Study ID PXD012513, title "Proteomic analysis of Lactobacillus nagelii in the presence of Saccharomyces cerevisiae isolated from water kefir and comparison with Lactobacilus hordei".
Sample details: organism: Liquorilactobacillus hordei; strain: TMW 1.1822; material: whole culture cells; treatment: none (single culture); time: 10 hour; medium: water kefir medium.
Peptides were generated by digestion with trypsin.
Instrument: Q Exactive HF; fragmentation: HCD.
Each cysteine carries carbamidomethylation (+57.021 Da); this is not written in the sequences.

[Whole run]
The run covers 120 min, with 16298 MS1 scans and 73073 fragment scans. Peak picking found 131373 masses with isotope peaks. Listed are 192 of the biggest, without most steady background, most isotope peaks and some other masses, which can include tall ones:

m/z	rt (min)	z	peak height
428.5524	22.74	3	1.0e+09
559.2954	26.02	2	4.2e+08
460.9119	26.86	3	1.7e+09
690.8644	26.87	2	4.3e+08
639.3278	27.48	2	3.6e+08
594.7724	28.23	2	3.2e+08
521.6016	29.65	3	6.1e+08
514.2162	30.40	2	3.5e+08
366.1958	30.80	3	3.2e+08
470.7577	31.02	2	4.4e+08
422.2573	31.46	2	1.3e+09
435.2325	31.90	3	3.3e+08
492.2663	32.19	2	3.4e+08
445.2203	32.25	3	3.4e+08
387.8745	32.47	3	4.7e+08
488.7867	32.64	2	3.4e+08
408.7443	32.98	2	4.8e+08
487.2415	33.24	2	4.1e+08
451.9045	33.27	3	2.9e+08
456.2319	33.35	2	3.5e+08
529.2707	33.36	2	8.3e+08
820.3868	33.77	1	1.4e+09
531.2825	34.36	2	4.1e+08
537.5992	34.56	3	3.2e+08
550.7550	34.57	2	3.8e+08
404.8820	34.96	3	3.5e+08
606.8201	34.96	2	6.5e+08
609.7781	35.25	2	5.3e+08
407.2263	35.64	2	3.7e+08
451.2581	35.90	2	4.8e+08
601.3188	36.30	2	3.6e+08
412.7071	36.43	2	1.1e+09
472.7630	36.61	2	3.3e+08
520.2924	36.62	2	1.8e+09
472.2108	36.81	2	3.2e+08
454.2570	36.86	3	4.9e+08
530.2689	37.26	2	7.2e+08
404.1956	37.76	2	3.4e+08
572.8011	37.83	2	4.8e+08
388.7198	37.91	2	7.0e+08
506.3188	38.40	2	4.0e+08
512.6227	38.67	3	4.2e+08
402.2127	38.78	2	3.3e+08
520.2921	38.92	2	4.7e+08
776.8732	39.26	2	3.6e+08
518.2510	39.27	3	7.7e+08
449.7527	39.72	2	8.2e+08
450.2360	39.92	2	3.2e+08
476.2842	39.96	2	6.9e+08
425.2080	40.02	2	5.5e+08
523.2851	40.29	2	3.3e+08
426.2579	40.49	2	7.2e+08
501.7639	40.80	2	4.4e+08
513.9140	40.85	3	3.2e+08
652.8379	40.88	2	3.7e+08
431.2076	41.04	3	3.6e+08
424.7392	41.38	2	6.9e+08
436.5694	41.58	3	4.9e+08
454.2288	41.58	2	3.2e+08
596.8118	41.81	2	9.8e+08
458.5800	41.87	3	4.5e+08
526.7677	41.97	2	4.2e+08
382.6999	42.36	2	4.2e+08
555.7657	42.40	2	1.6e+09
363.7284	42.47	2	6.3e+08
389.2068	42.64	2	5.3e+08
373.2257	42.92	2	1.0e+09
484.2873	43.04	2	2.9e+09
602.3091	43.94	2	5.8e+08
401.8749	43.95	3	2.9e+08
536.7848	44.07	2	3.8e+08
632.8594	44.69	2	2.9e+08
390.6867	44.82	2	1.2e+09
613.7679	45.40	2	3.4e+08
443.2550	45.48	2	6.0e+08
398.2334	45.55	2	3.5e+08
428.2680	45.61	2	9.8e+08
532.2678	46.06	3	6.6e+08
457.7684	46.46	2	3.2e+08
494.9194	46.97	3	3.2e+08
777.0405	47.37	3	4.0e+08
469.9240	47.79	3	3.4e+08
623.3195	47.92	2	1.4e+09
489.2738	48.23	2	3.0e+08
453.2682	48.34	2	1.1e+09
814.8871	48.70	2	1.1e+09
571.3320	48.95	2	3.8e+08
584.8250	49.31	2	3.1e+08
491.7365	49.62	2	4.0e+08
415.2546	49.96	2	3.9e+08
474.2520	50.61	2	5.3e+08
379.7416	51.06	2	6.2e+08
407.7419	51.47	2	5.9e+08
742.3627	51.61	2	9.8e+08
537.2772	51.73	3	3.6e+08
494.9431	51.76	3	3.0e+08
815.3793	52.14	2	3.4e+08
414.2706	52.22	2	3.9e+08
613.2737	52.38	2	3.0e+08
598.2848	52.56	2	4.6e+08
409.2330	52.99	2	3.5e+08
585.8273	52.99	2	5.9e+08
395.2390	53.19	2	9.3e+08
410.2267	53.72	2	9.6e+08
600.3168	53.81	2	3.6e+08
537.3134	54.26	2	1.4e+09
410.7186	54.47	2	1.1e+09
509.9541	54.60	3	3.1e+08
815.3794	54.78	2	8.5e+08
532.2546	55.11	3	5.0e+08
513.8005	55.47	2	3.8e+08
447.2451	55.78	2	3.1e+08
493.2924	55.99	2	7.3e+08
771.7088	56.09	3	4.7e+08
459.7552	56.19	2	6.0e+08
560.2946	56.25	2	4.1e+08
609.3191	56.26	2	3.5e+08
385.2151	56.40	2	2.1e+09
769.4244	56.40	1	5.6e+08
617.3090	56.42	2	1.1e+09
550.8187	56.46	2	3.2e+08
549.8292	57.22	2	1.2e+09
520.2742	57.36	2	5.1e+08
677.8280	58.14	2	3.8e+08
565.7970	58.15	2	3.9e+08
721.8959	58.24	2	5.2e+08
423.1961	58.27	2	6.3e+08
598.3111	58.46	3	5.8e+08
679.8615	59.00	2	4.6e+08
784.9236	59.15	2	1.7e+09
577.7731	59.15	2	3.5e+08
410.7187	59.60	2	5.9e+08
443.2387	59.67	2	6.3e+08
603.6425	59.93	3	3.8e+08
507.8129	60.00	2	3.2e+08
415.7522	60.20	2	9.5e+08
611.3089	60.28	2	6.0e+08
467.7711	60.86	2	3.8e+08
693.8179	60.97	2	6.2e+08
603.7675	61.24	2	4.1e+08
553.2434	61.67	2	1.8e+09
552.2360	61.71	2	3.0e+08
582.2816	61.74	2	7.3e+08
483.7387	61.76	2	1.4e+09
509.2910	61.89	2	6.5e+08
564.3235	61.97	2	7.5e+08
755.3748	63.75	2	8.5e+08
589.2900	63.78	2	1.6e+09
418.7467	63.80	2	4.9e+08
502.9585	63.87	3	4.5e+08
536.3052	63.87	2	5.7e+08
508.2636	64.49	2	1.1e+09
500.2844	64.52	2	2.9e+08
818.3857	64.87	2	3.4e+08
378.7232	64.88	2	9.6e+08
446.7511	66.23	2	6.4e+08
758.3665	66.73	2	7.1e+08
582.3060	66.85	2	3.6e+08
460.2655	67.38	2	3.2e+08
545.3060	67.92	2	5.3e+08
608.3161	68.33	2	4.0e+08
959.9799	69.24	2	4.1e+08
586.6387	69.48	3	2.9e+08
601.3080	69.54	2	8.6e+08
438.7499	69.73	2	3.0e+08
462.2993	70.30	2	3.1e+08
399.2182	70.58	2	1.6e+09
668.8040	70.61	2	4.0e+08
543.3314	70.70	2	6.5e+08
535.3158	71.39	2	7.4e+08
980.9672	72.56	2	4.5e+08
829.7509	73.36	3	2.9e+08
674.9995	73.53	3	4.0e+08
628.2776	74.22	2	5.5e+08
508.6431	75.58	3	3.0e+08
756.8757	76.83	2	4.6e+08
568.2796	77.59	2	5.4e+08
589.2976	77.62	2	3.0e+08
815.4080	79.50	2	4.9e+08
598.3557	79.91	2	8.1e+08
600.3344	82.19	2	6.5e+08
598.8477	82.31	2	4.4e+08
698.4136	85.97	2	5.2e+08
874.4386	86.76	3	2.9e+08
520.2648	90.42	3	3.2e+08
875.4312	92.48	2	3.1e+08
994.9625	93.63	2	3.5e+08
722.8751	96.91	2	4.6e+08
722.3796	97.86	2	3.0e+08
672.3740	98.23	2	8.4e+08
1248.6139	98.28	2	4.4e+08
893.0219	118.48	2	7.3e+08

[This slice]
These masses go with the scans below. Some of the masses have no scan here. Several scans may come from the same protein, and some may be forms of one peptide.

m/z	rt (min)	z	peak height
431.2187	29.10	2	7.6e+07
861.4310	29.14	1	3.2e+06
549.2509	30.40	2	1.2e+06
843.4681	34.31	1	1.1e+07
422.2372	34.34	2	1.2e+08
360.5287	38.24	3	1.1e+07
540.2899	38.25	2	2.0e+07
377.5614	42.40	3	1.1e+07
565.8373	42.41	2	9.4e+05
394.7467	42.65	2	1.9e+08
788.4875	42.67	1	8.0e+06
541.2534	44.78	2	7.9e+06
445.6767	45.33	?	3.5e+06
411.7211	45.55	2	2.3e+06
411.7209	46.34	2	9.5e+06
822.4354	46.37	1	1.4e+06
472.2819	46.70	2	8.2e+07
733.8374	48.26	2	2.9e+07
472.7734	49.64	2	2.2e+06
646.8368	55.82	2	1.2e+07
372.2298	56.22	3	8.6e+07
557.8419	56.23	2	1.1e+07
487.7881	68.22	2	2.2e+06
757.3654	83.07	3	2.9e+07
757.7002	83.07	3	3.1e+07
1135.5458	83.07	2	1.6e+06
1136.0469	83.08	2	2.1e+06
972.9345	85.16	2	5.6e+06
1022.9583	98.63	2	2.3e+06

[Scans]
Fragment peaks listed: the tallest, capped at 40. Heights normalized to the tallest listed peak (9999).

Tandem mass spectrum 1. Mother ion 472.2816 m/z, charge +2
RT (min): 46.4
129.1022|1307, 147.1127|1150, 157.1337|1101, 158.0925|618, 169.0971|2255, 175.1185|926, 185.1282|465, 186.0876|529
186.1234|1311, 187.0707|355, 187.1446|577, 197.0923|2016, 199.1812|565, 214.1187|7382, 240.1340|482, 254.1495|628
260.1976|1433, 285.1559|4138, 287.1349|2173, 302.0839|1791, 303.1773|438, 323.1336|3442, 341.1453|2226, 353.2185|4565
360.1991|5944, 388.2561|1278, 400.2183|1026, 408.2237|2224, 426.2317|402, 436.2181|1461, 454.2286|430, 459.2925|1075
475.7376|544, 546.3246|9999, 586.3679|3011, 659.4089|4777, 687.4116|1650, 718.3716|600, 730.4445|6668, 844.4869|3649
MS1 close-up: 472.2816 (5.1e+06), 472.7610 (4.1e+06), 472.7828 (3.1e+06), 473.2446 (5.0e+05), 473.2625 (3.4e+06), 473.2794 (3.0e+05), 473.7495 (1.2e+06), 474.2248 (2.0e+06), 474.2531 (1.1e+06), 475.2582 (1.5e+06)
Peak identities: 147.1127 y1, 260.1976 y2, 388.2561 y4, 459.2925 y5, 546.3246 y6, 659.4089 y7, 730.4445 y8, 844.4869 y9, 214.1187 b2, 285.1559 b3, 129.1022 y1-18, 197.0923 b2-17, 186.1234 a2, 157.1337 int(AI-28), 158.0925 int(NA-28), 185.1282 int(AI), 186.0876 int(NA), 287.1349 int(SAGA)
Interpretation: VNAISAGAIK (99%)
Protein: Enoyl-[acyl-carrier-protein] reductase [NADH] (BSQ49_03645, A0A3Q8C954, Liquorilactobacillus hordei)

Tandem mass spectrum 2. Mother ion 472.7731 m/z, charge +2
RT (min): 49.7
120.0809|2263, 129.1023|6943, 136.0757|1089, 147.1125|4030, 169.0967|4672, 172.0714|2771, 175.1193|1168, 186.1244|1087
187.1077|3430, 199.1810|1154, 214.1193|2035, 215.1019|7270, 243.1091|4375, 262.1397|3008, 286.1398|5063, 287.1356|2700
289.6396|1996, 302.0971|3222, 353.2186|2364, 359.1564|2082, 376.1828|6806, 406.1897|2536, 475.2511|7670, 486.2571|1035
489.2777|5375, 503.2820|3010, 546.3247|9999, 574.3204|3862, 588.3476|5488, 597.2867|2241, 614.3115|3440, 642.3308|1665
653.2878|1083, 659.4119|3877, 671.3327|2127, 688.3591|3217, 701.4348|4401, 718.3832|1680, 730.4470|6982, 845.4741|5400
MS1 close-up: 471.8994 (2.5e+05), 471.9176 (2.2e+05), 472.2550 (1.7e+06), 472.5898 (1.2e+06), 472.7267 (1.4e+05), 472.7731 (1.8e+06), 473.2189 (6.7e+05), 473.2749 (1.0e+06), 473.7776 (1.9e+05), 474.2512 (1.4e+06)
Against scan 1, this peptide measures about 0.98 Da heavier. The peaks in common include that scan's y1, y6, y7 and y8. Moved by the same mass: scan 1's b2 to 215.1019, b3 to 286.1398, y9 to 845.4741.
Peak identities: 147.1125 y1, 546.3247 y6, 659.4119 y7, 730.4470 y8, 845.4741 y9, 215.1019 b2, 286.1398 b3, 486.2571 b5, 614.3115 b7, 129.1023 y1-18, 597.2867 b7-17, 187.1077 a2, 287.1356 int(SAGA)
Interpretation: VN(+0.98)AISAGAIK (99%)
Protein: Enoyl-[acyl-carrier-protein] reductase [NADH] (BSQ49_03645, A0A3Q8C954, Liquorilactobacillus hordei)

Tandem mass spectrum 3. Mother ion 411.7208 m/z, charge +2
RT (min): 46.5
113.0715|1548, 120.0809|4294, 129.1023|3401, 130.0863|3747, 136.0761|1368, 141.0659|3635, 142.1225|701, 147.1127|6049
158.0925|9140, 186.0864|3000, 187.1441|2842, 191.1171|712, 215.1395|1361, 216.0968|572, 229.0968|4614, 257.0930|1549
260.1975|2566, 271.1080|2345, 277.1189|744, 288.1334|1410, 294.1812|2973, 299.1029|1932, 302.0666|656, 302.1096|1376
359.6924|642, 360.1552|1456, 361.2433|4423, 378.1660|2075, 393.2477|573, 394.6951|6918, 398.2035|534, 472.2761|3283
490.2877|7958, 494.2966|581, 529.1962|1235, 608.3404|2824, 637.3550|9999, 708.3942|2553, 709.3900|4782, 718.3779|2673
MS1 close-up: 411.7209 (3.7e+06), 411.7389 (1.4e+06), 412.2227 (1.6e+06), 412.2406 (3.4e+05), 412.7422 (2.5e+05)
Peak identities: 147.1127 y1, 260.1975 y2, 361.2433 y3, 490.2877 y4, 637.3550 y5, 708.3942 y6, 186.0864 b2, 129.1023 y1-18, 130.0863 y1-17, 472.2761 y4-18, 158.0925 a2, 187.1441 int(TI-28), 215.1395 int(TI), 277.1189 int(FE), 360.1552 int(FET-18), 378.1660 int(FET), 120.0809 imm F
Interpretation: NAFETIK (99%)
Protein: Enoyl-[acyl-carrier-protein] reductase [NADH] (BSQ49_03645, A0A3Q8C954, Liquorilactobacillus hordei)

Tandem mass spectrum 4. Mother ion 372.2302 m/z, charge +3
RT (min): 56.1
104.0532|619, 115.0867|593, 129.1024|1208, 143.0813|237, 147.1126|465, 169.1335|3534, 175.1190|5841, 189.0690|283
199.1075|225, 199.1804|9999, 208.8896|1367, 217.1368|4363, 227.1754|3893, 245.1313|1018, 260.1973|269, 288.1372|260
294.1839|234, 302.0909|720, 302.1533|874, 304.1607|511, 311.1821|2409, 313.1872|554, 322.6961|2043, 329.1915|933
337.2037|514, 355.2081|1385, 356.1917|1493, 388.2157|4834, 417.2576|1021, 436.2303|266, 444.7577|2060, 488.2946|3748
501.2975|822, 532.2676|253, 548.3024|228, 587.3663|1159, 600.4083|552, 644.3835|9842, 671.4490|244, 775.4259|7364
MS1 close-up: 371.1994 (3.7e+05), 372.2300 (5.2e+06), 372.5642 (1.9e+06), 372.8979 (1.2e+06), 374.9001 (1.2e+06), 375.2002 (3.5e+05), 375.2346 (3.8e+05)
Peak identities: 175.1190 y1, 417.2576 y3, 488.2946 y4, 587.3663 y5, 294.1839 y5^2, 644.3835 y6, 322.6961 y6^2, 775.4259 y7, 388.2157 y7^2, 444.7577 y8^2, 501.2975 y9^2, 227.1754 b2, 199.1804 a2, 189.0690 int(MG), 217.1368 int(IM-28), 245.1313 int(IM), 288.1372 int(MGV), 302.1533 int(IMG), 104.0532 imm M
Interpretation: ILIMGVANKR (99%)
Protein: Enoyl-[acyl-carrier-protein] reductase [NADH] (BSQ49_03645, A0A3Q8C954, Liquorilactobacillus hordei)

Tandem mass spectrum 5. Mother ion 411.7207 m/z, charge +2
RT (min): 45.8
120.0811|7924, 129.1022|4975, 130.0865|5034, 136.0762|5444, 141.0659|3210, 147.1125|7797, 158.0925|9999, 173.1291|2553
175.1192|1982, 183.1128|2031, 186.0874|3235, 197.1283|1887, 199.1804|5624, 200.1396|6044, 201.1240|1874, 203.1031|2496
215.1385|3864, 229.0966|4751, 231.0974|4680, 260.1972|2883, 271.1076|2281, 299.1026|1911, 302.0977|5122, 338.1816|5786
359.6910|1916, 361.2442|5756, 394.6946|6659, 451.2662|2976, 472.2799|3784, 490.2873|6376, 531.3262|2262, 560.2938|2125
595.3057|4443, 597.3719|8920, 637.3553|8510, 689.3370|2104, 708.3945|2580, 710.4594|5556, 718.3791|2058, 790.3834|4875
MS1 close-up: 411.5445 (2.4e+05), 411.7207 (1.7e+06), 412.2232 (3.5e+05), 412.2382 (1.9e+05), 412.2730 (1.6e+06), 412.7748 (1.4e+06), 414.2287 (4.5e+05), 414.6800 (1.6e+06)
The same precursor as scan 3. The peaks in common include scan 3's b2, y1, y2, y3, y4, y5 and y6.
Peak identities: 147.1125 y1, 260.1972 y2, 361.2442 y3, 490.2873 y4, 637.3553 y5, 708.3945 y6, 186.0874 b2, 129.1022 y1-18, 130.0865 y1-17, 472.2799 y4-18, 158.0925 a2, 120.0811 imm F
Interpretation: NAFETIK (99%)
Protein: Enoyl-[acyl-carrier-protein] reductase [NADH] (BSQ49_03645, A0A3Q8C954, Liquorilactobacillus hordei)

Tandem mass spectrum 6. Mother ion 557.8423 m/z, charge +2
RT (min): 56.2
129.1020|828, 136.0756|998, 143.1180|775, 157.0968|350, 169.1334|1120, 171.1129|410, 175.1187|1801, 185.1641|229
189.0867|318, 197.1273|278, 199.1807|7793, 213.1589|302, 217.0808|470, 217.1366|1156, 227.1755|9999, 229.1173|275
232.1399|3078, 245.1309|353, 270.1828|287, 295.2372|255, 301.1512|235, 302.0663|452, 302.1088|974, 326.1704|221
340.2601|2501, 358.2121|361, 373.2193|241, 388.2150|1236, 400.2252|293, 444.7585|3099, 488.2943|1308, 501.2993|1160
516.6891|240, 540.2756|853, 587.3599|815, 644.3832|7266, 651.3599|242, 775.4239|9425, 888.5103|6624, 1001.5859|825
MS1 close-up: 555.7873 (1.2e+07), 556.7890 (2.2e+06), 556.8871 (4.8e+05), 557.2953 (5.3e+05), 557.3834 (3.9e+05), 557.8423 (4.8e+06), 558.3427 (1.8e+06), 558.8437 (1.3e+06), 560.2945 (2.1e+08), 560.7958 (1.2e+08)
The same neutral mass as scan 4, in a different charge state and at about the same time. Recurring here: scan 4's y1, y4, y5, y6, y7, y7^2, y8^2 and y9^2.
Peak identities: 175.1187 y1, 488.2943 y4, 587.3599 y5, 644.3832 y6, 775.4239 y7, 388.2150 y7^2, 888.5103 y8, 444.7585 y8^2, 1001.5859 y9, 501.2993 y9^2, 227.1755 b2, 340.2601 b3, 400.2252 y3-17, 199.1807 a2, 129.1020 int(GV-28), 143.1180 int(VA-28), 157.0968 int(GV), 171.1129 int(VA), 217.1366 int(IM-28), 245.1309 int(IM)
Interpretation: ILIMGVANKR (99%)
Protein: Enoyl-[acyl-carrier-protein] reductase [NADH] (BSQ49_03645, A0A3Q8C954, Liquorilactobacillus hordei)

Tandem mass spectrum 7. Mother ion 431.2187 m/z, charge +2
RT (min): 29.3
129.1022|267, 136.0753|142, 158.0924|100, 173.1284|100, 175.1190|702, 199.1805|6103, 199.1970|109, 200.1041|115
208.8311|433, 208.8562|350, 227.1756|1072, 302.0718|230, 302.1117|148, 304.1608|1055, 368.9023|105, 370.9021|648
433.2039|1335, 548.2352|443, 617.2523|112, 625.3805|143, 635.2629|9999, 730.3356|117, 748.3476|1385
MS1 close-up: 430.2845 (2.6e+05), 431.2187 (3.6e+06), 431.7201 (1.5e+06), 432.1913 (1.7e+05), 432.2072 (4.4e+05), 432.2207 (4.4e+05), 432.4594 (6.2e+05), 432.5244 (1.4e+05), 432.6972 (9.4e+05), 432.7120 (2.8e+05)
Peak identities: 175.1190 y1, 304.1608 y2, 433.2039 y3, 548.2352 y4, 635.2629 y5, 748.3476 y6, 227.1756 b2, 158.0924 y1-17, 617.2523 y5-18, 730.3356 y6-18, 199.1805 a2
Interpretation: LISDEER (99%)
Protein: Enoyl-[acyl-carrier-protein] reductase [NADH] (BSQ49_03645, A0A3Q8C954, Liquorilactobacillus hordei)

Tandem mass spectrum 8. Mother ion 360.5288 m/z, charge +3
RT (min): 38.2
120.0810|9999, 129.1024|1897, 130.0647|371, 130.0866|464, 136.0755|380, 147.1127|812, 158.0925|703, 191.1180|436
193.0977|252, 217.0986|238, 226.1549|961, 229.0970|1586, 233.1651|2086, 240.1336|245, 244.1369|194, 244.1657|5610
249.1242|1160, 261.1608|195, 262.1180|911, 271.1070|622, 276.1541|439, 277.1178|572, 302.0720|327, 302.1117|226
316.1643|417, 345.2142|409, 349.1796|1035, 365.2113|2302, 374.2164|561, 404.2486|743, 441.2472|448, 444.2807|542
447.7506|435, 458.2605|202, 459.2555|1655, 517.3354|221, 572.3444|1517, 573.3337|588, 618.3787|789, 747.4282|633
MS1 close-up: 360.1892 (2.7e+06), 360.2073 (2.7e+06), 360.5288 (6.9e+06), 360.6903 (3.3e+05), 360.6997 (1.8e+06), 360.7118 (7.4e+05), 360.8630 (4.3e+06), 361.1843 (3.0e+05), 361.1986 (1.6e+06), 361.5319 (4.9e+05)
Relative to scan 3, this peptide measures about 257.14 Da heavier. Shared peaks include scan 3's y1. Shifted by that mass: scan 3's y2 to 517.3354 (y4 here), y3 to 618.3787 (y5 here), y4 to 747.4282 (y6 here).
Peak identities: 147.1127 y1, 276.1541 y2, 404.2486 y3, 517.3354 y4, 618.3787 y5, 747.4282 y6, 374.2164 y6^2, 447.7506 y7^2, 129.1024 y1-18, 130.0866 y1-17, 365.2113 y6-18^2, 158.0925 a2, 249.1242 int(FE-28), 277.1178 int(FE), 120.0810 imm F
Interpretation: NAFETIKEK (99%)
Protein: Enoyl-[acyl-carrier-protein] reductase [NADH] (BSQ49_03645, A0A3Q8C954, Liquorilactobacillus hordei)

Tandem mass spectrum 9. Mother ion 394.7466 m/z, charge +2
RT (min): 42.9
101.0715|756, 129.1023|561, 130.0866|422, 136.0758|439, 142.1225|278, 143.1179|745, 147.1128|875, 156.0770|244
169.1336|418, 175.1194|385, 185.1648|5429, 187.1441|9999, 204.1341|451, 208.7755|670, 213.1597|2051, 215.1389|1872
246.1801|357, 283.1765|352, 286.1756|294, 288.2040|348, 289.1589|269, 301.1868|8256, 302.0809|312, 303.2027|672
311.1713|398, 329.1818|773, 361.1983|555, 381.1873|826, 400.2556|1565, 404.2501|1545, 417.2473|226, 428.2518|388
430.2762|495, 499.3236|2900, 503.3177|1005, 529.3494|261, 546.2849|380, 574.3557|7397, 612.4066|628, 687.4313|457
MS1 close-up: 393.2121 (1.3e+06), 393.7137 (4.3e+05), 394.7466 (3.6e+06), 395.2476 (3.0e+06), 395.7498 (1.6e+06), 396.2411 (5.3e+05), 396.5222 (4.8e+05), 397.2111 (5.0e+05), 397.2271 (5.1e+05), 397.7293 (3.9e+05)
Peak identities: 147.1128 y1, 246.1801 y2, 303.2027 y3, 404.2501 y4, 503.3177 y5, 574.3557 y6, 215.1389 b2, 286.1756 b3, 129.1023 y1-18, 130.0866 y1-17, 187.1441 a2, 329.1818 int(AVTG)
Interpretation: TLAVTGVK (99%)
Protein: Enoyl-[acyl-carrier-protein] reductase [NADH] (BSQ49_03645, A0A3Q8C954, Liquorilactobacillus hordei)

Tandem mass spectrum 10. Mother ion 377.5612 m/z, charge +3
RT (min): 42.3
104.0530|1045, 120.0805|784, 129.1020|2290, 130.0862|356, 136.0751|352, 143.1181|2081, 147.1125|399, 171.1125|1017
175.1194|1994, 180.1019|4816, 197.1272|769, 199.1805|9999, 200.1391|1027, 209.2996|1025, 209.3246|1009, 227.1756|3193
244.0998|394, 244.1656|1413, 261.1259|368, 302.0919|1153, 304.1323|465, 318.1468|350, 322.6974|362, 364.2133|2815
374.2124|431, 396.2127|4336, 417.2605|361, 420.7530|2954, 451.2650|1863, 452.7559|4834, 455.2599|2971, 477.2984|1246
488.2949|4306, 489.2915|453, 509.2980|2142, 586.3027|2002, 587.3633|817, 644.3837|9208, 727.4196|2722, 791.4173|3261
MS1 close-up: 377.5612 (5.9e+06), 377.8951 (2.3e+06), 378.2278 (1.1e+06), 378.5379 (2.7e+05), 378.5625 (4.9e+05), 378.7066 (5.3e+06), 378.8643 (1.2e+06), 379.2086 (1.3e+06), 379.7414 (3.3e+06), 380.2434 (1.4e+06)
Compared with scan 6, this peptide measures about 15.99 Da heavier. Shared peaks include scan 6's b2, y1, y4, y5 and y6. Moved by the same mass, divided by the ion's charge: that scan's y7 to 791.4173, y7^2 to 396.2127, y8^2 to 452.7559, y9^2 to 509.2980.
Peak identities: 175.1194 y1, 417.2605 y3, 488.2949 y4, 587.3633 y5, 644.3837 y6, 322.6974 y6^2, 791.4173 y7, 396.2127 y7^2, 452.7559 y8^2, 509.2980 y9^2, 227.1756 b2, 727.4196 y7-64, 364.2133 y7-64^2, 477.2984 y9-64^2, 199.1805 a2, 143.1181 int(VA-28), 171.1125 int(VA), 261.1259 int(IM(+15.99)), 304.1323 int(M(+15.99)GV), 318.1468 int(IM(+15.99)G), 374.2124 int(LIM(+15.99)), 104.0530 imm M
Interpretation: ILIM(+15.99)GVANKR (99%)
Protein: Enoyl-[acyl-carrier-protein] reductase [NADH] (BSQ49_03645, A0A3Q8C954, Liquorilactobacillus hordei)

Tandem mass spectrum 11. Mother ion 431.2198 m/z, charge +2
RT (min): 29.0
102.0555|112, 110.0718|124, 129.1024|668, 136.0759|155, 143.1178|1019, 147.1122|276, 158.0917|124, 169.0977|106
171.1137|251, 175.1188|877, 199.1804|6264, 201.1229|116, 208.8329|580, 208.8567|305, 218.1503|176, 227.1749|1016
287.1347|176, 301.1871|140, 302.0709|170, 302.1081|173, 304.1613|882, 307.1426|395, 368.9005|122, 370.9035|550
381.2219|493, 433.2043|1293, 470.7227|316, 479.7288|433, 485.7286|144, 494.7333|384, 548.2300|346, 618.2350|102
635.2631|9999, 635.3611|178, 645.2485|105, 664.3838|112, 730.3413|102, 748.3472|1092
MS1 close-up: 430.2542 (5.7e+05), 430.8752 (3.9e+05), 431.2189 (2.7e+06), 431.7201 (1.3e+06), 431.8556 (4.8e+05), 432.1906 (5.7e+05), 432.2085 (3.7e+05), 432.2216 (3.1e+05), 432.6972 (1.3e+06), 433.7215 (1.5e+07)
The same precursor as scan 7 and at about the same time. Recurring here: that scan's b2, y1, y2, y3, y4, y5 and y6.
Peak identities: 175.1188 y1, 304.1613 y2, 433.2043 y3, 548.2300 y4, 635.2631 y5, 748.3472 y6, 227.1749 b2, 158.0917 y1-17, 287.1347 y2-17, 618.2350 y5-17, 730.3413 y6-18, 199.1804 a2, 201.1229 int(IS), 102.0555 imm E
Interpretation: LISDEER (99%)
Protein: Enoyl-[acyl-carrier-protein] reductase [NADH] (BSQ49_03645, A0A3Q8C954, Liquorilactobacillus hordei)

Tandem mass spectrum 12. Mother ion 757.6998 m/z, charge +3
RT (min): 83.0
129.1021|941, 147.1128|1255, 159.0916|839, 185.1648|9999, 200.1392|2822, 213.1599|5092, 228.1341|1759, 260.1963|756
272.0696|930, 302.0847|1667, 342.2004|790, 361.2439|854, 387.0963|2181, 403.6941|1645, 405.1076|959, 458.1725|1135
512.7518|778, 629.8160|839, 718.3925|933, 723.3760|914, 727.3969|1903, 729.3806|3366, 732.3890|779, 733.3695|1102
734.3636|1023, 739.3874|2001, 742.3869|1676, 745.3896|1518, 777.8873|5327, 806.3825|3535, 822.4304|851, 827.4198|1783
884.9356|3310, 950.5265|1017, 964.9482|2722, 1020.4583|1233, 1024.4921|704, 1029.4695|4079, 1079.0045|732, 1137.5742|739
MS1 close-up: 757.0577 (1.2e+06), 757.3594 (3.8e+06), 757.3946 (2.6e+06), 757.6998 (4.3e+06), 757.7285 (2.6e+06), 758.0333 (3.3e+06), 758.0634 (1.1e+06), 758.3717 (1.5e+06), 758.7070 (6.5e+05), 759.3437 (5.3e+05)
Peak identities: 147.1128 y1, 260.1963 y2, 361.2439 y3, 822.4304 y7, 950.5265 y8, 734.3636 y13^2, 777.8873 y14^2, 827.4198 y15^2, 884.9356 y16^2, 964.9482 y17^2, 1029.4695 y18^2, 1079.0045 y19^2, 213.1599 b2, 342.2004 b3, 129.1021 y1-18, 1020.4583 y18-18^2, 185.1648 a2, 387.0963 int(ECD-18), 405.1076 int(ECD)
Interpretation: LVECDVSSDDSIKNAFETIK as its M+1 isotope (99%)
Protein: Enoyl-[acyl-carrier-protein] reductase [NADH] (BSQ49_03645, A0A3Q8C954, Liquorilactobacillus hordei)

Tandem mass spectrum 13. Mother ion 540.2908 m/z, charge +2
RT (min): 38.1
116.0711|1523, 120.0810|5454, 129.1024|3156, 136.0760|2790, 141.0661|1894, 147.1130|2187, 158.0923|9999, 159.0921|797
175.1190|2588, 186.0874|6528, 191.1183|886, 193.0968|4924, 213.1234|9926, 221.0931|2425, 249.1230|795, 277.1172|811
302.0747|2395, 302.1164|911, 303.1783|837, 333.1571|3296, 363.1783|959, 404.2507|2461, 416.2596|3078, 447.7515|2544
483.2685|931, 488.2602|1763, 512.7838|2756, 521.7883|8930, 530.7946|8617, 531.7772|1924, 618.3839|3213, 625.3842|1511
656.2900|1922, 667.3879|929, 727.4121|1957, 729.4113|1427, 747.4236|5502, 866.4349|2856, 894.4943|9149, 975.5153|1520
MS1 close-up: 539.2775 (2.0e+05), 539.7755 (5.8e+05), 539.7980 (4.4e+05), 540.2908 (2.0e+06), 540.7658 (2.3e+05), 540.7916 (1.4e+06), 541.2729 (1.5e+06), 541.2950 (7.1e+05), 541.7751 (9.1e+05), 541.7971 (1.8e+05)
The same neutral mass as scan 8, at another charge and at about the same time. The peaks in common include that scan's y1, y3, y5, y6 and y7^2.
Peak identities: 147.1130 y1, 404.2507 y3, 618.3839 y5, 747.4236 y6, 894.4943 y7, 447.7515 y7^2, 483.2685 y8^2, 186.0874 b2, 333.1571 b3, 129.1024 y1-18, 729.4113 y6-18, 158.0923 a2, 531.7772 parent-17^2, 249.1230 int(FE-28), 277.1172 int(FE), 120.0810 imm F
Interpretation: NAFETIKEK (99%)
Protein: Enoyl-[acyl-carrier-protein] reductase [NADH] (BSQ49_03645, A0A3Q8C954, Liquorilactobacillus hordei)

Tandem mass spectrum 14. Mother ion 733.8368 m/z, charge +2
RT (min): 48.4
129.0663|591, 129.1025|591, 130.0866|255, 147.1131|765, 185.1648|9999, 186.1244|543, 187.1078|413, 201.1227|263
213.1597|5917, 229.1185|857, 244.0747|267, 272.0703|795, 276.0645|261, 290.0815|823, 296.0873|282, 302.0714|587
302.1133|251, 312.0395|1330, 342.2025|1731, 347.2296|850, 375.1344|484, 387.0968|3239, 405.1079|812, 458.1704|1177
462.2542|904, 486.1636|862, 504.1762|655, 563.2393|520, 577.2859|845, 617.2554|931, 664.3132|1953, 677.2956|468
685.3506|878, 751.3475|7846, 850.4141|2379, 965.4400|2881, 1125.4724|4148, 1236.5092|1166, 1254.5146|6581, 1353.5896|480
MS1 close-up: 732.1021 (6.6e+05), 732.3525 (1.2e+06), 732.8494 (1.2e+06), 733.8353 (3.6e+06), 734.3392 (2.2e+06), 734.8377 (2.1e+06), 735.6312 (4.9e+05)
Peak identities: 147.1131 y1, 347.2296 y3, 462.2542 y4, 577.2859 y5, 664.3132 y6, 751.3475 y7, 850.4141 y8, 965.4400 y9, 1125.4724 y10, 563.2393 y10^2, 1254.5146 y11, 1353.5896 y12, 677.2956 y12^2, 213.1597 b2, 342.2025 b3, 617.2554 b5, 129.1025 y1-18, 130.0866 y1-17, 1236.5092 y11-18, 185.1648 a2, 187.1078 int(VS), 201.1227 int(SI), 229.1185 int(VE), 272.0703 int(EC-18), 276.0645 int(CD), 290.0815 int(EC), 375.1344 int(CDV), 387.0968 int(ECD-18), 405.1079 int(ECD), 504.1762 int(VECD)
Interpretation: LVECDVSSDDSIK (99%)
Protein: Enoyl-[acyl-carrier-protein] reductase [NADH] (BSQ49_03645, A0A3Q8C954, Liquorilactobacillus hordei)

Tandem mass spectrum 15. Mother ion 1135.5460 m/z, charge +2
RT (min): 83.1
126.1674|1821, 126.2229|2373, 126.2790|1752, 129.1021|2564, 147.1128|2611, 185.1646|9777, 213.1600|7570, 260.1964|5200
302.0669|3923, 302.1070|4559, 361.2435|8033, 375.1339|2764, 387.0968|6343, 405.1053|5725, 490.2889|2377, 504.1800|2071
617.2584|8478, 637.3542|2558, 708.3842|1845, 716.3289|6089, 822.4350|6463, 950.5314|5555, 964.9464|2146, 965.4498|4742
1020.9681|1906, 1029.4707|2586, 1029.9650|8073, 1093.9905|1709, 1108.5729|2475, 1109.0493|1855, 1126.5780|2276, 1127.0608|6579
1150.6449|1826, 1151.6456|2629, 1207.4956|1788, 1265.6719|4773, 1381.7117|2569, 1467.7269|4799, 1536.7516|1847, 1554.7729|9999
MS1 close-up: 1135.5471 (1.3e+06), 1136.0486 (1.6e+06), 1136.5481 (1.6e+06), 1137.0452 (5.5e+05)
Relative to scan 14, this peptide measures about 803.42 Da heavier. The peaks in common include scan 14's b2, b5 and y1. Shifted by that mass, divided by the ion's charge: scan 14's y3 to 1150.6449 (y10 here), y4 to 1265.6719 (y11 here), y6 to 1467.7269 (y13 here), y7 to 1554.7729 (y14 here), y10^2 to 964.9464 (y17^2 here).
Peak identities: 147.1128 y1, 260.1964 y2, 361.2435 y3, 490.2889 y4, 637.3542 y5, 708.3842 y6, 822.4350 y7, 950.5314 y8, 1150.6449 y10, 1265.6719 y11, 1467.7269 y13, 1554.7729 y14, 964.9464 y17^2, 1029.4707 y18^2, 213.1600 b2, 617.2584 b5, 716.3289 b6, 129.1021 y1-18, 1536.7516 y14-18, 185.1646 a2, 375.1339 int(CDV), 387.0968 int(ECD-18), 405.1053 int(ECD), 965.4498 y17^2 M+1
Interpretation: LVECDVSSDDSIKNAFETIK (99%)
Protein: Enoyl-[acyl-carrier-protein] reductase [NADH] (BSQ49_03645, A0A3Q8C954, Liquorilactobacillus hordei)

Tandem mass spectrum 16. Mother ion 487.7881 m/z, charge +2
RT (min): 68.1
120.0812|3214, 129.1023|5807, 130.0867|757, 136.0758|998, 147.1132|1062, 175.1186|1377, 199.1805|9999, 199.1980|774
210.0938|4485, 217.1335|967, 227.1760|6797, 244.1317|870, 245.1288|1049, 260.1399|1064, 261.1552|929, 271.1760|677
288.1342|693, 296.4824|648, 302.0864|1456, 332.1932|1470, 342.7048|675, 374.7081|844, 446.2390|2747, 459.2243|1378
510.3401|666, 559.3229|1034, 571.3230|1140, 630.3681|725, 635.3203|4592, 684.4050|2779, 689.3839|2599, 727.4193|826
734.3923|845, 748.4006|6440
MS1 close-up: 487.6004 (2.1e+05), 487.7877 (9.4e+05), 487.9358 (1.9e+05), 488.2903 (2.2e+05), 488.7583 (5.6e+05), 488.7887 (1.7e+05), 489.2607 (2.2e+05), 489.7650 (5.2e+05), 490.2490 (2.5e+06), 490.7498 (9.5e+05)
Against scan 10, this peptide measures about 156.10 Da lighter. The peaks in common include that scan's b2. Shifted by that mass, divided by the ion's charge: scan 10's y3 to 261.1552 (y2 here), y4 to 332.1932 (y3 here), y7 to 635.3203 (y6 here), y8^2 to 374.7081 (y7^2 here).
Peak identities: 147.1132 y1, 261.1552 y2, 332.1932 y3, 635.3203 y6, 748.4006 y7, 374.7081 y7^2, 227.1760 b2, 129.1023 y1-18, 130.0867 y1-17, 244.1317 y2-17, 571.3230 y6-64, 684.4050 y7-64, 342.7048 y7-64^2, 199.1805 a2
Interpretation: ILIM(+15.99)GVANK (85%); else another sequence or form (15%)
Protein: Enoyl-[acyl-carrier-protein] reductase [NADH] (BSQ49_03645, A0A3Q8C954, Liquorilactobacillus hordei)

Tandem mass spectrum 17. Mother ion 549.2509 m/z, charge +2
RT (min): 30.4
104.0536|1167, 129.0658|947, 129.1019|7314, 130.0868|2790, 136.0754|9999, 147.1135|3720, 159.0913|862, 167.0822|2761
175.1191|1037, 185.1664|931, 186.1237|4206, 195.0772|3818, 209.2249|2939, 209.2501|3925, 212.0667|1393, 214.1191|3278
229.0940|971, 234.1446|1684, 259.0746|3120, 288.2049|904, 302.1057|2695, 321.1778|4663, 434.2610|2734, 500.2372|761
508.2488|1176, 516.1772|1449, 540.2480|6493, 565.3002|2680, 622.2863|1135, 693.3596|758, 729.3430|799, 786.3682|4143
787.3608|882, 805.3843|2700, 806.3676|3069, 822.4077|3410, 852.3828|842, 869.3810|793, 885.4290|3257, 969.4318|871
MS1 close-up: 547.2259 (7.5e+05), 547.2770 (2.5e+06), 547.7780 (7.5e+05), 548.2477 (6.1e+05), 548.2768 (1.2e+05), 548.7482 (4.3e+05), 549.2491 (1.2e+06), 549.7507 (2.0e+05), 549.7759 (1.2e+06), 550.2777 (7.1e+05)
Peak identities: 147.1135 y1, 234.1446 y2, 321.1778 y3, 434.2610 y4, 565.3002 y5, 693.3596 y6, 822.4077 y7, 969.4318 y8, 129.1019 y1-18, 130.0868 y1-17, 805.3843 y7-17, 259.0746 b2-17, 516.1772 b4-17, 540.2480 parent-18^2, 104.0536 imm M
Interpretation: QM(+15.99)EQMLSSK (99%)
Protein: CBS domain-containing protein (BSQ49_08355, A0A3S6QQC3, Liquorilactobacillus hordei)

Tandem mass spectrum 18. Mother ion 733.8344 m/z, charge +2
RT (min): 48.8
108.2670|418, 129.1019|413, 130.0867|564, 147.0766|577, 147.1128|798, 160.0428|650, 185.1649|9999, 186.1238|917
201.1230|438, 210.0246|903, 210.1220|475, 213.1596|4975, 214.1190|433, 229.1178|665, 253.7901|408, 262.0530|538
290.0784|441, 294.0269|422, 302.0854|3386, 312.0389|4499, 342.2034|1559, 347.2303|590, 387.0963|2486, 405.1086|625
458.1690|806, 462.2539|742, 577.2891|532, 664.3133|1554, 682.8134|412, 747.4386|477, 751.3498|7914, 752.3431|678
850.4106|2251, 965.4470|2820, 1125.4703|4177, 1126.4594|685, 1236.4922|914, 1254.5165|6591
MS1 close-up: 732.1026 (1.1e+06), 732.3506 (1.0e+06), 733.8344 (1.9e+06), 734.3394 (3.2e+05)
The same precursor as scan 14 and at about the same time. Recurring here: that scan's y4, y5, y6, y7, y8, y9, y10 and y11.
Peak identities: 147.1128 y1, 347.2303 y3, 462.2539 y4, 577.2891 y5, 664.3133 y6, 751.3498 y7, 850.4106 y8, 965.4470 y9, 1125.4703 y10, 1254.5165 y11, 213.1596 b2, 342.2034 b3, 129.1019 y1-18, 130.0867 y1-17, 1236.4922 y11-18, 185.1649 a2, 201.1230 int(SI), 229.1178 int(VE), 290.0784 int(EC), 387.0963 int(ECD-18), 405.1086 int(ECD)
Interpretation: LVECDVSSDDSIK (99%)
Protein: Enoyl-[acyl-carrier-protein] reductase [NADH] (BSQ49_03645, A0A3Q8C954, Liquorilactobacillus hordei)

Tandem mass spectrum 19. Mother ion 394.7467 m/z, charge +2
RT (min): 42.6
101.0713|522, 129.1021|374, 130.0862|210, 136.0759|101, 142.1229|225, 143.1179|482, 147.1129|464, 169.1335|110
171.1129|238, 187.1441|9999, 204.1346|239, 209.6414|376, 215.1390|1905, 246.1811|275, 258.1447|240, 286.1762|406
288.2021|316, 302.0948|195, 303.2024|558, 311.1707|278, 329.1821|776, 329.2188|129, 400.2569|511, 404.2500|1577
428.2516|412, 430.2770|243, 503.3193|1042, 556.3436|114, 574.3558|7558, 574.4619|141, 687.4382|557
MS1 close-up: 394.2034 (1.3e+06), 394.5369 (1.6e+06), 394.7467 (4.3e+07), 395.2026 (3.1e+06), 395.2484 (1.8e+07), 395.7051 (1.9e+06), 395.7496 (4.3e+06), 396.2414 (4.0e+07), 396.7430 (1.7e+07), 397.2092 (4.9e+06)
The same precursor as scan 9 and at about the same time. Shared peaks include that scan's b2, b3, y1, y2, y3, y4, y5 and y6.
Peak identities: 147.1129 y1, 246.1811 y2, 303.2024 y3, 404.2500 y4, 503.3193 y5, 574.3558 y6, 687.4382 y7, 215.1390 b2, 286.1762 b3, 129.1021 y1-18, 130.0862 y1-17, 556.3436 y6-18, 187.1441 a2, 143.1179 int(AV-28), 171.1129 int(AV), 258.1447 int(VTG), 329.1821 int(AVTG)
Interpretation: TLAVTGVK (99%)
Protein: Enoyl-[acyl-carrier-protein] reductase [NADH] (BSQ49_03645, A0A3Q8C954, Liquorilactobacillus hordei)

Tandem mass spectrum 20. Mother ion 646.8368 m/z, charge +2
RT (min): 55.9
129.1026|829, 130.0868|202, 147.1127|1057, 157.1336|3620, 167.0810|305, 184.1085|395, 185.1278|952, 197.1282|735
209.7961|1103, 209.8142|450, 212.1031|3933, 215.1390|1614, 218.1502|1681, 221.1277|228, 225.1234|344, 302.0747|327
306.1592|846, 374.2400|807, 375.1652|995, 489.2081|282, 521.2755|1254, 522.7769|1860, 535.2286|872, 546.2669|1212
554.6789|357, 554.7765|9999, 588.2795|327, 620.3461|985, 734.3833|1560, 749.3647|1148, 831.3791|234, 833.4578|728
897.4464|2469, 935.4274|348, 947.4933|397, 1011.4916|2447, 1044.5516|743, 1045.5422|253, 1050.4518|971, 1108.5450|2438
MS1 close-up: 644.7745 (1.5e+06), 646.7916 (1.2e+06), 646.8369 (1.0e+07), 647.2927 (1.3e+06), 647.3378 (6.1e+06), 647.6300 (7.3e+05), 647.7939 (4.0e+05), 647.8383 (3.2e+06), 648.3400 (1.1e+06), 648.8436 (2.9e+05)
Peak identities: 147.1127 y1, 218.1502 y2, 374.2400 y4, 521.2755 y5, 620.3461 y6, 734.3833 y7, 897.4464 y8, 1011.4916 y9, 1108.5450 y10, 554.7765 y10^2, 185.1278 b2, 129.1026 y1-18, 130.0868 y1-17, 947.4933 y9-64, 1044.5516 y10-64, 522.7769 y10-64^2, 546.2669 y10-17^2, 157.1336 a2, 184.1085 int(PN-28), 212.1031 int(PN), 375.1652 int(PNY), 489.2081 int(PNYN), 588.2795 int(PNYNV)
Interpretation: AIPNYNVM(+15.99)GVAK (99%)
Protein: Enoyl-[acyl-carrier-protein] reductase [NADH] (BSQ49_03645, A0A3Q8C954, Liquorilactobacillus hordei)

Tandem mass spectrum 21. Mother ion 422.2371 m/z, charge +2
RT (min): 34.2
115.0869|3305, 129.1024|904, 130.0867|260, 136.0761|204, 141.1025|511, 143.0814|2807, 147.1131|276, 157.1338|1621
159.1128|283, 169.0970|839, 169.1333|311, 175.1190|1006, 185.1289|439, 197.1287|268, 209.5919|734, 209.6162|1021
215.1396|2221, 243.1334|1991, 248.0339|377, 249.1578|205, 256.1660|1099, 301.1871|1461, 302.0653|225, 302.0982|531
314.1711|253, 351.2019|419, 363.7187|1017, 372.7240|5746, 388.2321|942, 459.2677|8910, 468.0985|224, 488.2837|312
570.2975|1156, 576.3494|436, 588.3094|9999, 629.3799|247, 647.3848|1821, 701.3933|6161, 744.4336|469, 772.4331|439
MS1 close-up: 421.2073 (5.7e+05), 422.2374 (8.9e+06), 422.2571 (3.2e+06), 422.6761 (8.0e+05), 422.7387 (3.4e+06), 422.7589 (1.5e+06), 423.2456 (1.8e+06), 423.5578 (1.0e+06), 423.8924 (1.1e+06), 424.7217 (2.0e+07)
Peak identities: 175.1190 y1, 388.2321 y3, 459.2677 y4, 588.3094 y5, 701.3933 y6, 351.2019 y6^2, 772.4331 y7, 143.0814 b2, 256.1660 b3, 115.0869 a2, 157.1338 int(AL-28), 185.1289 int(AL), 215.1396 int(LE-28), 243.1334 int(LE), 314.1711 int(ALE)
Interpretation: AALEANVR (99%)
Protein: Enoyl-[acyl-carrier-protein] reductase [NADH] (BSQ49_03645, A0A3Q8C954, Liquorilactobacillus hordei)

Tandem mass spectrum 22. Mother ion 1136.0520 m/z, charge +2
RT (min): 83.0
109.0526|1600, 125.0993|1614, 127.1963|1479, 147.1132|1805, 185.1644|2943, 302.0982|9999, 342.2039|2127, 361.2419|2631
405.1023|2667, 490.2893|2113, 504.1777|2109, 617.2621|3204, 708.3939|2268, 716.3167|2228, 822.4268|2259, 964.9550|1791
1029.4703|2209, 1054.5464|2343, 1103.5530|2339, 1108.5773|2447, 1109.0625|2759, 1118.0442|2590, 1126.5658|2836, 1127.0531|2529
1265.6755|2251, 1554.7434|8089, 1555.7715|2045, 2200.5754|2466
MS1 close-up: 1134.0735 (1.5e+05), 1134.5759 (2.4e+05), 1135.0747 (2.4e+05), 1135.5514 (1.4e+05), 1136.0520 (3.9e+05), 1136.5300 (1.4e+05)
Peak identities: 147.1132 y1, 361.2419 y3, 490.2893 y4, 708.3939 y6, 822.4268 y7, 1265.6755 y11, 1554.7434 y14, 964.9550 y17^2, 1029.4703 y18^2, 342.2039 b3, 617.2621 b5, 716.3167 b6, 185.1644 a2, 1127.0531 parent-17^2, 504.1777 int(VECD)
Interpretation: LVECDVSSDDSIKNAFETIK as its M+1 isotope (99%)
Protein: Enoyl-[acyl-carrier-protein] reductase [NADH] (BSQ49_03645, A0A3Q8C954, Liquorilactobacillus hordei)

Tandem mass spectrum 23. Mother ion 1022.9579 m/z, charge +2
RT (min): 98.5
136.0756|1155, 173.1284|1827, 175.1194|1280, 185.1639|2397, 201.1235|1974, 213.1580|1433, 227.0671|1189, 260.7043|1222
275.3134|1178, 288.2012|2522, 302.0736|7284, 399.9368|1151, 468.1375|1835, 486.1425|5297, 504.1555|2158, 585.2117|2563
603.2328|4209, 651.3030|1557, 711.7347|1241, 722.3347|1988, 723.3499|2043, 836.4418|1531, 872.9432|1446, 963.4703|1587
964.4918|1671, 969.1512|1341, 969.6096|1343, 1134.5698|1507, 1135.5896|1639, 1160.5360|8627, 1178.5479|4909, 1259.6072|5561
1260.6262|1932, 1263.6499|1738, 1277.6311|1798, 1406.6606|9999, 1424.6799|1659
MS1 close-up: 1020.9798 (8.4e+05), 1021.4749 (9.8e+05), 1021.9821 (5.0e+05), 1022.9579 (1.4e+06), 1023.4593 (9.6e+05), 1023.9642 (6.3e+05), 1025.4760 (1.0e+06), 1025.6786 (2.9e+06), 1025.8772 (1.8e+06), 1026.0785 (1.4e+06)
Peak identities: none made
Interpretation: unassigned

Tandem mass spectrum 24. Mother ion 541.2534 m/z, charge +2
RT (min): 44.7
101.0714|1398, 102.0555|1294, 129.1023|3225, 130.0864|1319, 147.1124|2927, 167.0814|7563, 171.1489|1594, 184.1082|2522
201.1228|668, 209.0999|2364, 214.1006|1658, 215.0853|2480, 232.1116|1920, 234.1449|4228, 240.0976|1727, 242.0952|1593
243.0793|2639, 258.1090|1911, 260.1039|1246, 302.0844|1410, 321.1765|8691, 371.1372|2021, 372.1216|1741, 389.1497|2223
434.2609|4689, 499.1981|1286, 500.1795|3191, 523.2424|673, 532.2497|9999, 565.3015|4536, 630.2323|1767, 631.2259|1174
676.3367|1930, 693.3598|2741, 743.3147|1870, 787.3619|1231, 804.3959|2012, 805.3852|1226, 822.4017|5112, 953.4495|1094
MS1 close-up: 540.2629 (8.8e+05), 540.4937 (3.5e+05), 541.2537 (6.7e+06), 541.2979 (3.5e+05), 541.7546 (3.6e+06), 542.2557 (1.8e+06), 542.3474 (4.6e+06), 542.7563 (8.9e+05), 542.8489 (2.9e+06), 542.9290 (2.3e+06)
Compared with scan 17, the neutral mass is about 15.99 Da lighter. Recurring here: that scan's y1, y2, y3, y4, y5, y6 and y7. Shifted by that mass: scan 17's y8 to 953.4495.
Peak identities: 147.1124 y1, 234.1449 y2, 321.1765 y3, 434.2609 y4, 565.3015 y5, 693.3598 y6, 822.4017 y7, 953.4495 y8, 260.1039 b2, 389.1497 b3, 129.1023 y1-18, 130.0864 y1-17, 676.3367 y6-17, 804.3959 y7-18, 242.0952 b2-18, 243.0793 b2-17, 371.1372 b3-18, 372.1216 b3-17, 499.1981 b4-18, 500.1795 b4-17, 630.2323 b5-18, 631.2259 b5-17, 743.3147 b6-18, 101.0714 a1, 232.1116 a2, 532.2497 parent-18^2, 201.1228 int(LS), 240.0976 int(EQ-18), 258.1090 int(EQ), 102.0555 imm E
Interpretation: QMEQMLSSK (99%)
Protein: CBS domain-containing protein (BSQ49_08355, A0A3S6QQC3, Liquorilactobacillus hordei)

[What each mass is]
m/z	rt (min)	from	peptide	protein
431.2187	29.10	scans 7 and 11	LISDEER	Enoyl-[acyl-carrier-protein] reductase [NADH] (A0A3Q8C954)
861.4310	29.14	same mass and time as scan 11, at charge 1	LISDEER	Enoyl-[acyl-carrier-protein] reductase [NADH] (A0A3Q8C954)
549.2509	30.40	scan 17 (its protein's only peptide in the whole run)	QM(+15.99)EQMLSSK	CBS domain-containing protein (A0A3S6QQC3) (rests on one peptide)
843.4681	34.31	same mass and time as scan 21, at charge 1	AALEANVR	Enoyl-[acyl-carrier-protein] reductase [NADH] (A0A3Q8C954)
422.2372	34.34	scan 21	AALEANVR	Enoyl-[acyl-carrier-protein] reductase [NADH] (A0A3Q8C954)
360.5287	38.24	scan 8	NAFETIKEK	Enoyl-[acyl-carrier-protein] reductase [NADH] (A0A3Q8C954)
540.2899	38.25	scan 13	NAFETIKEK	Enoyl-[acyl-carrier-protein] reductase [NADH] (A0A3Q8C954)
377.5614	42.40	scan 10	ILIM(+15.99)GVANKR	Enoyl-[acyl-carrier-protein] reductase [NADH] (A0A3Q8C954)
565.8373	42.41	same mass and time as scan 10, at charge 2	ILIM(+15.99)GVANKR	Enoyl-[acyl-carrier-protein] reductase [NADH] (A0A3Q8C954)
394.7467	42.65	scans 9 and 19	TLAVTGVK	Enoyl-[acyl-carrier-protein] reductase [NADH] (A0A3Q8C954)
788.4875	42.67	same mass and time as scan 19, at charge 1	TLAVTGVK	Enoyl-[acyl-carrier-protein] reductase [NADH] (A0A3Q8C954)
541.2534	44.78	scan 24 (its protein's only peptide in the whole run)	QMEQMLSSK	CBS domain-containing protein (A0A3S6QQC3) (rests on one peptide)
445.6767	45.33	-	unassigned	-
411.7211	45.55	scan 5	NAFETIK	Enoyl-[acyl-carrier-protein] reductase [NADH] (A0A3Q8C954)
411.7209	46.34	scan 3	NAFETIK	Enoyl-[acyl-carrier-protein] reductase [NADH] (A0A3Q8C954)
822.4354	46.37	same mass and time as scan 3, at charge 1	NAFETIK	Enoyl-[acyl-carrier-protein] reductase [NADH] (A0A3Q8C954)
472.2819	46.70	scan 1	VNAISAGAIK	Enoyl-[acyl-carrier-protein] reductase [NADH] (A0A3Q8C954)
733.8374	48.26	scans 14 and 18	LVECDVSSDDSIK	Enoyl-[acyl-carrier-protein] reductase [NADH] (A0A3Q8C954)
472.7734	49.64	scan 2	VN(+0.98)AISAGAIK	Enoyl-[acyl-carrier-protein] reductase [NADH] (A0A3Q8C954)
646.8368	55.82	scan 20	AIPNYNVM(+15.99)GVAK	Enoyl-[acyl-carrier-protein] reductase [NADH] (A0A3Q8C954)
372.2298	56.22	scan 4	ILIMGVANKR	Enoyl-[acyl-carrier-protein] reductase [NADH] (A0A3Q8C954)
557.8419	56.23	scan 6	ILIMGVANKR	Enoyl-[acyl-carrier-protein] reductase [NADH] (A0A3Q8C954)
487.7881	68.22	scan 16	ILIM(+15.99)GVANK	Enoyl-[acyl-carrier-protein] reductase [NADH] (A0A3Q8C954)
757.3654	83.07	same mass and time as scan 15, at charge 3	LVECDVSSDDSIKNAFETIK	Enoyl-[acyl-carrier-protein] reductase [NADH] (A0A3Q8C954)
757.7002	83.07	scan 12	LVECDVSSDDSIKNAFETIK as its M+1 isotope	Enoyl-[acyl-carrier-protein] reductase [NADH] (A0A3Q8C954)
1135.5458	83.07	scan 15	LVECDVSSDDSIKNAFETIK	Enoyl-[acyl-carrier-protein] reductase [NADH] (A0A3Q8C954)
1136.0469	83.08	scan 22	LVECDVSSDDSIKNAFETIK as its M+1 isotope	Enoyl-[acyl-carrier-protein] reductase [NADH] (A0A3Q8C954)
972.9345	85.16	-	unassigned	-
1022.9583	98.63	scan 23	unassigned	-

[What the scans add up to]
- Scans 1, 2, 3, 4, 5, 6, 7, 8, 9, 10, 11, 12, 13, 14, 15, 16, 18, 19, 20, 21 and 22: 11 peptides of Enoyl-[acyl-carrier-protein] reductase [NADH] (BSQ49_03645, A0A3Q8C954, Liquorilactobacillus hordei). These scans cover residues 17-26, 59-87, 157-176 and 189-206 of its 259 residues.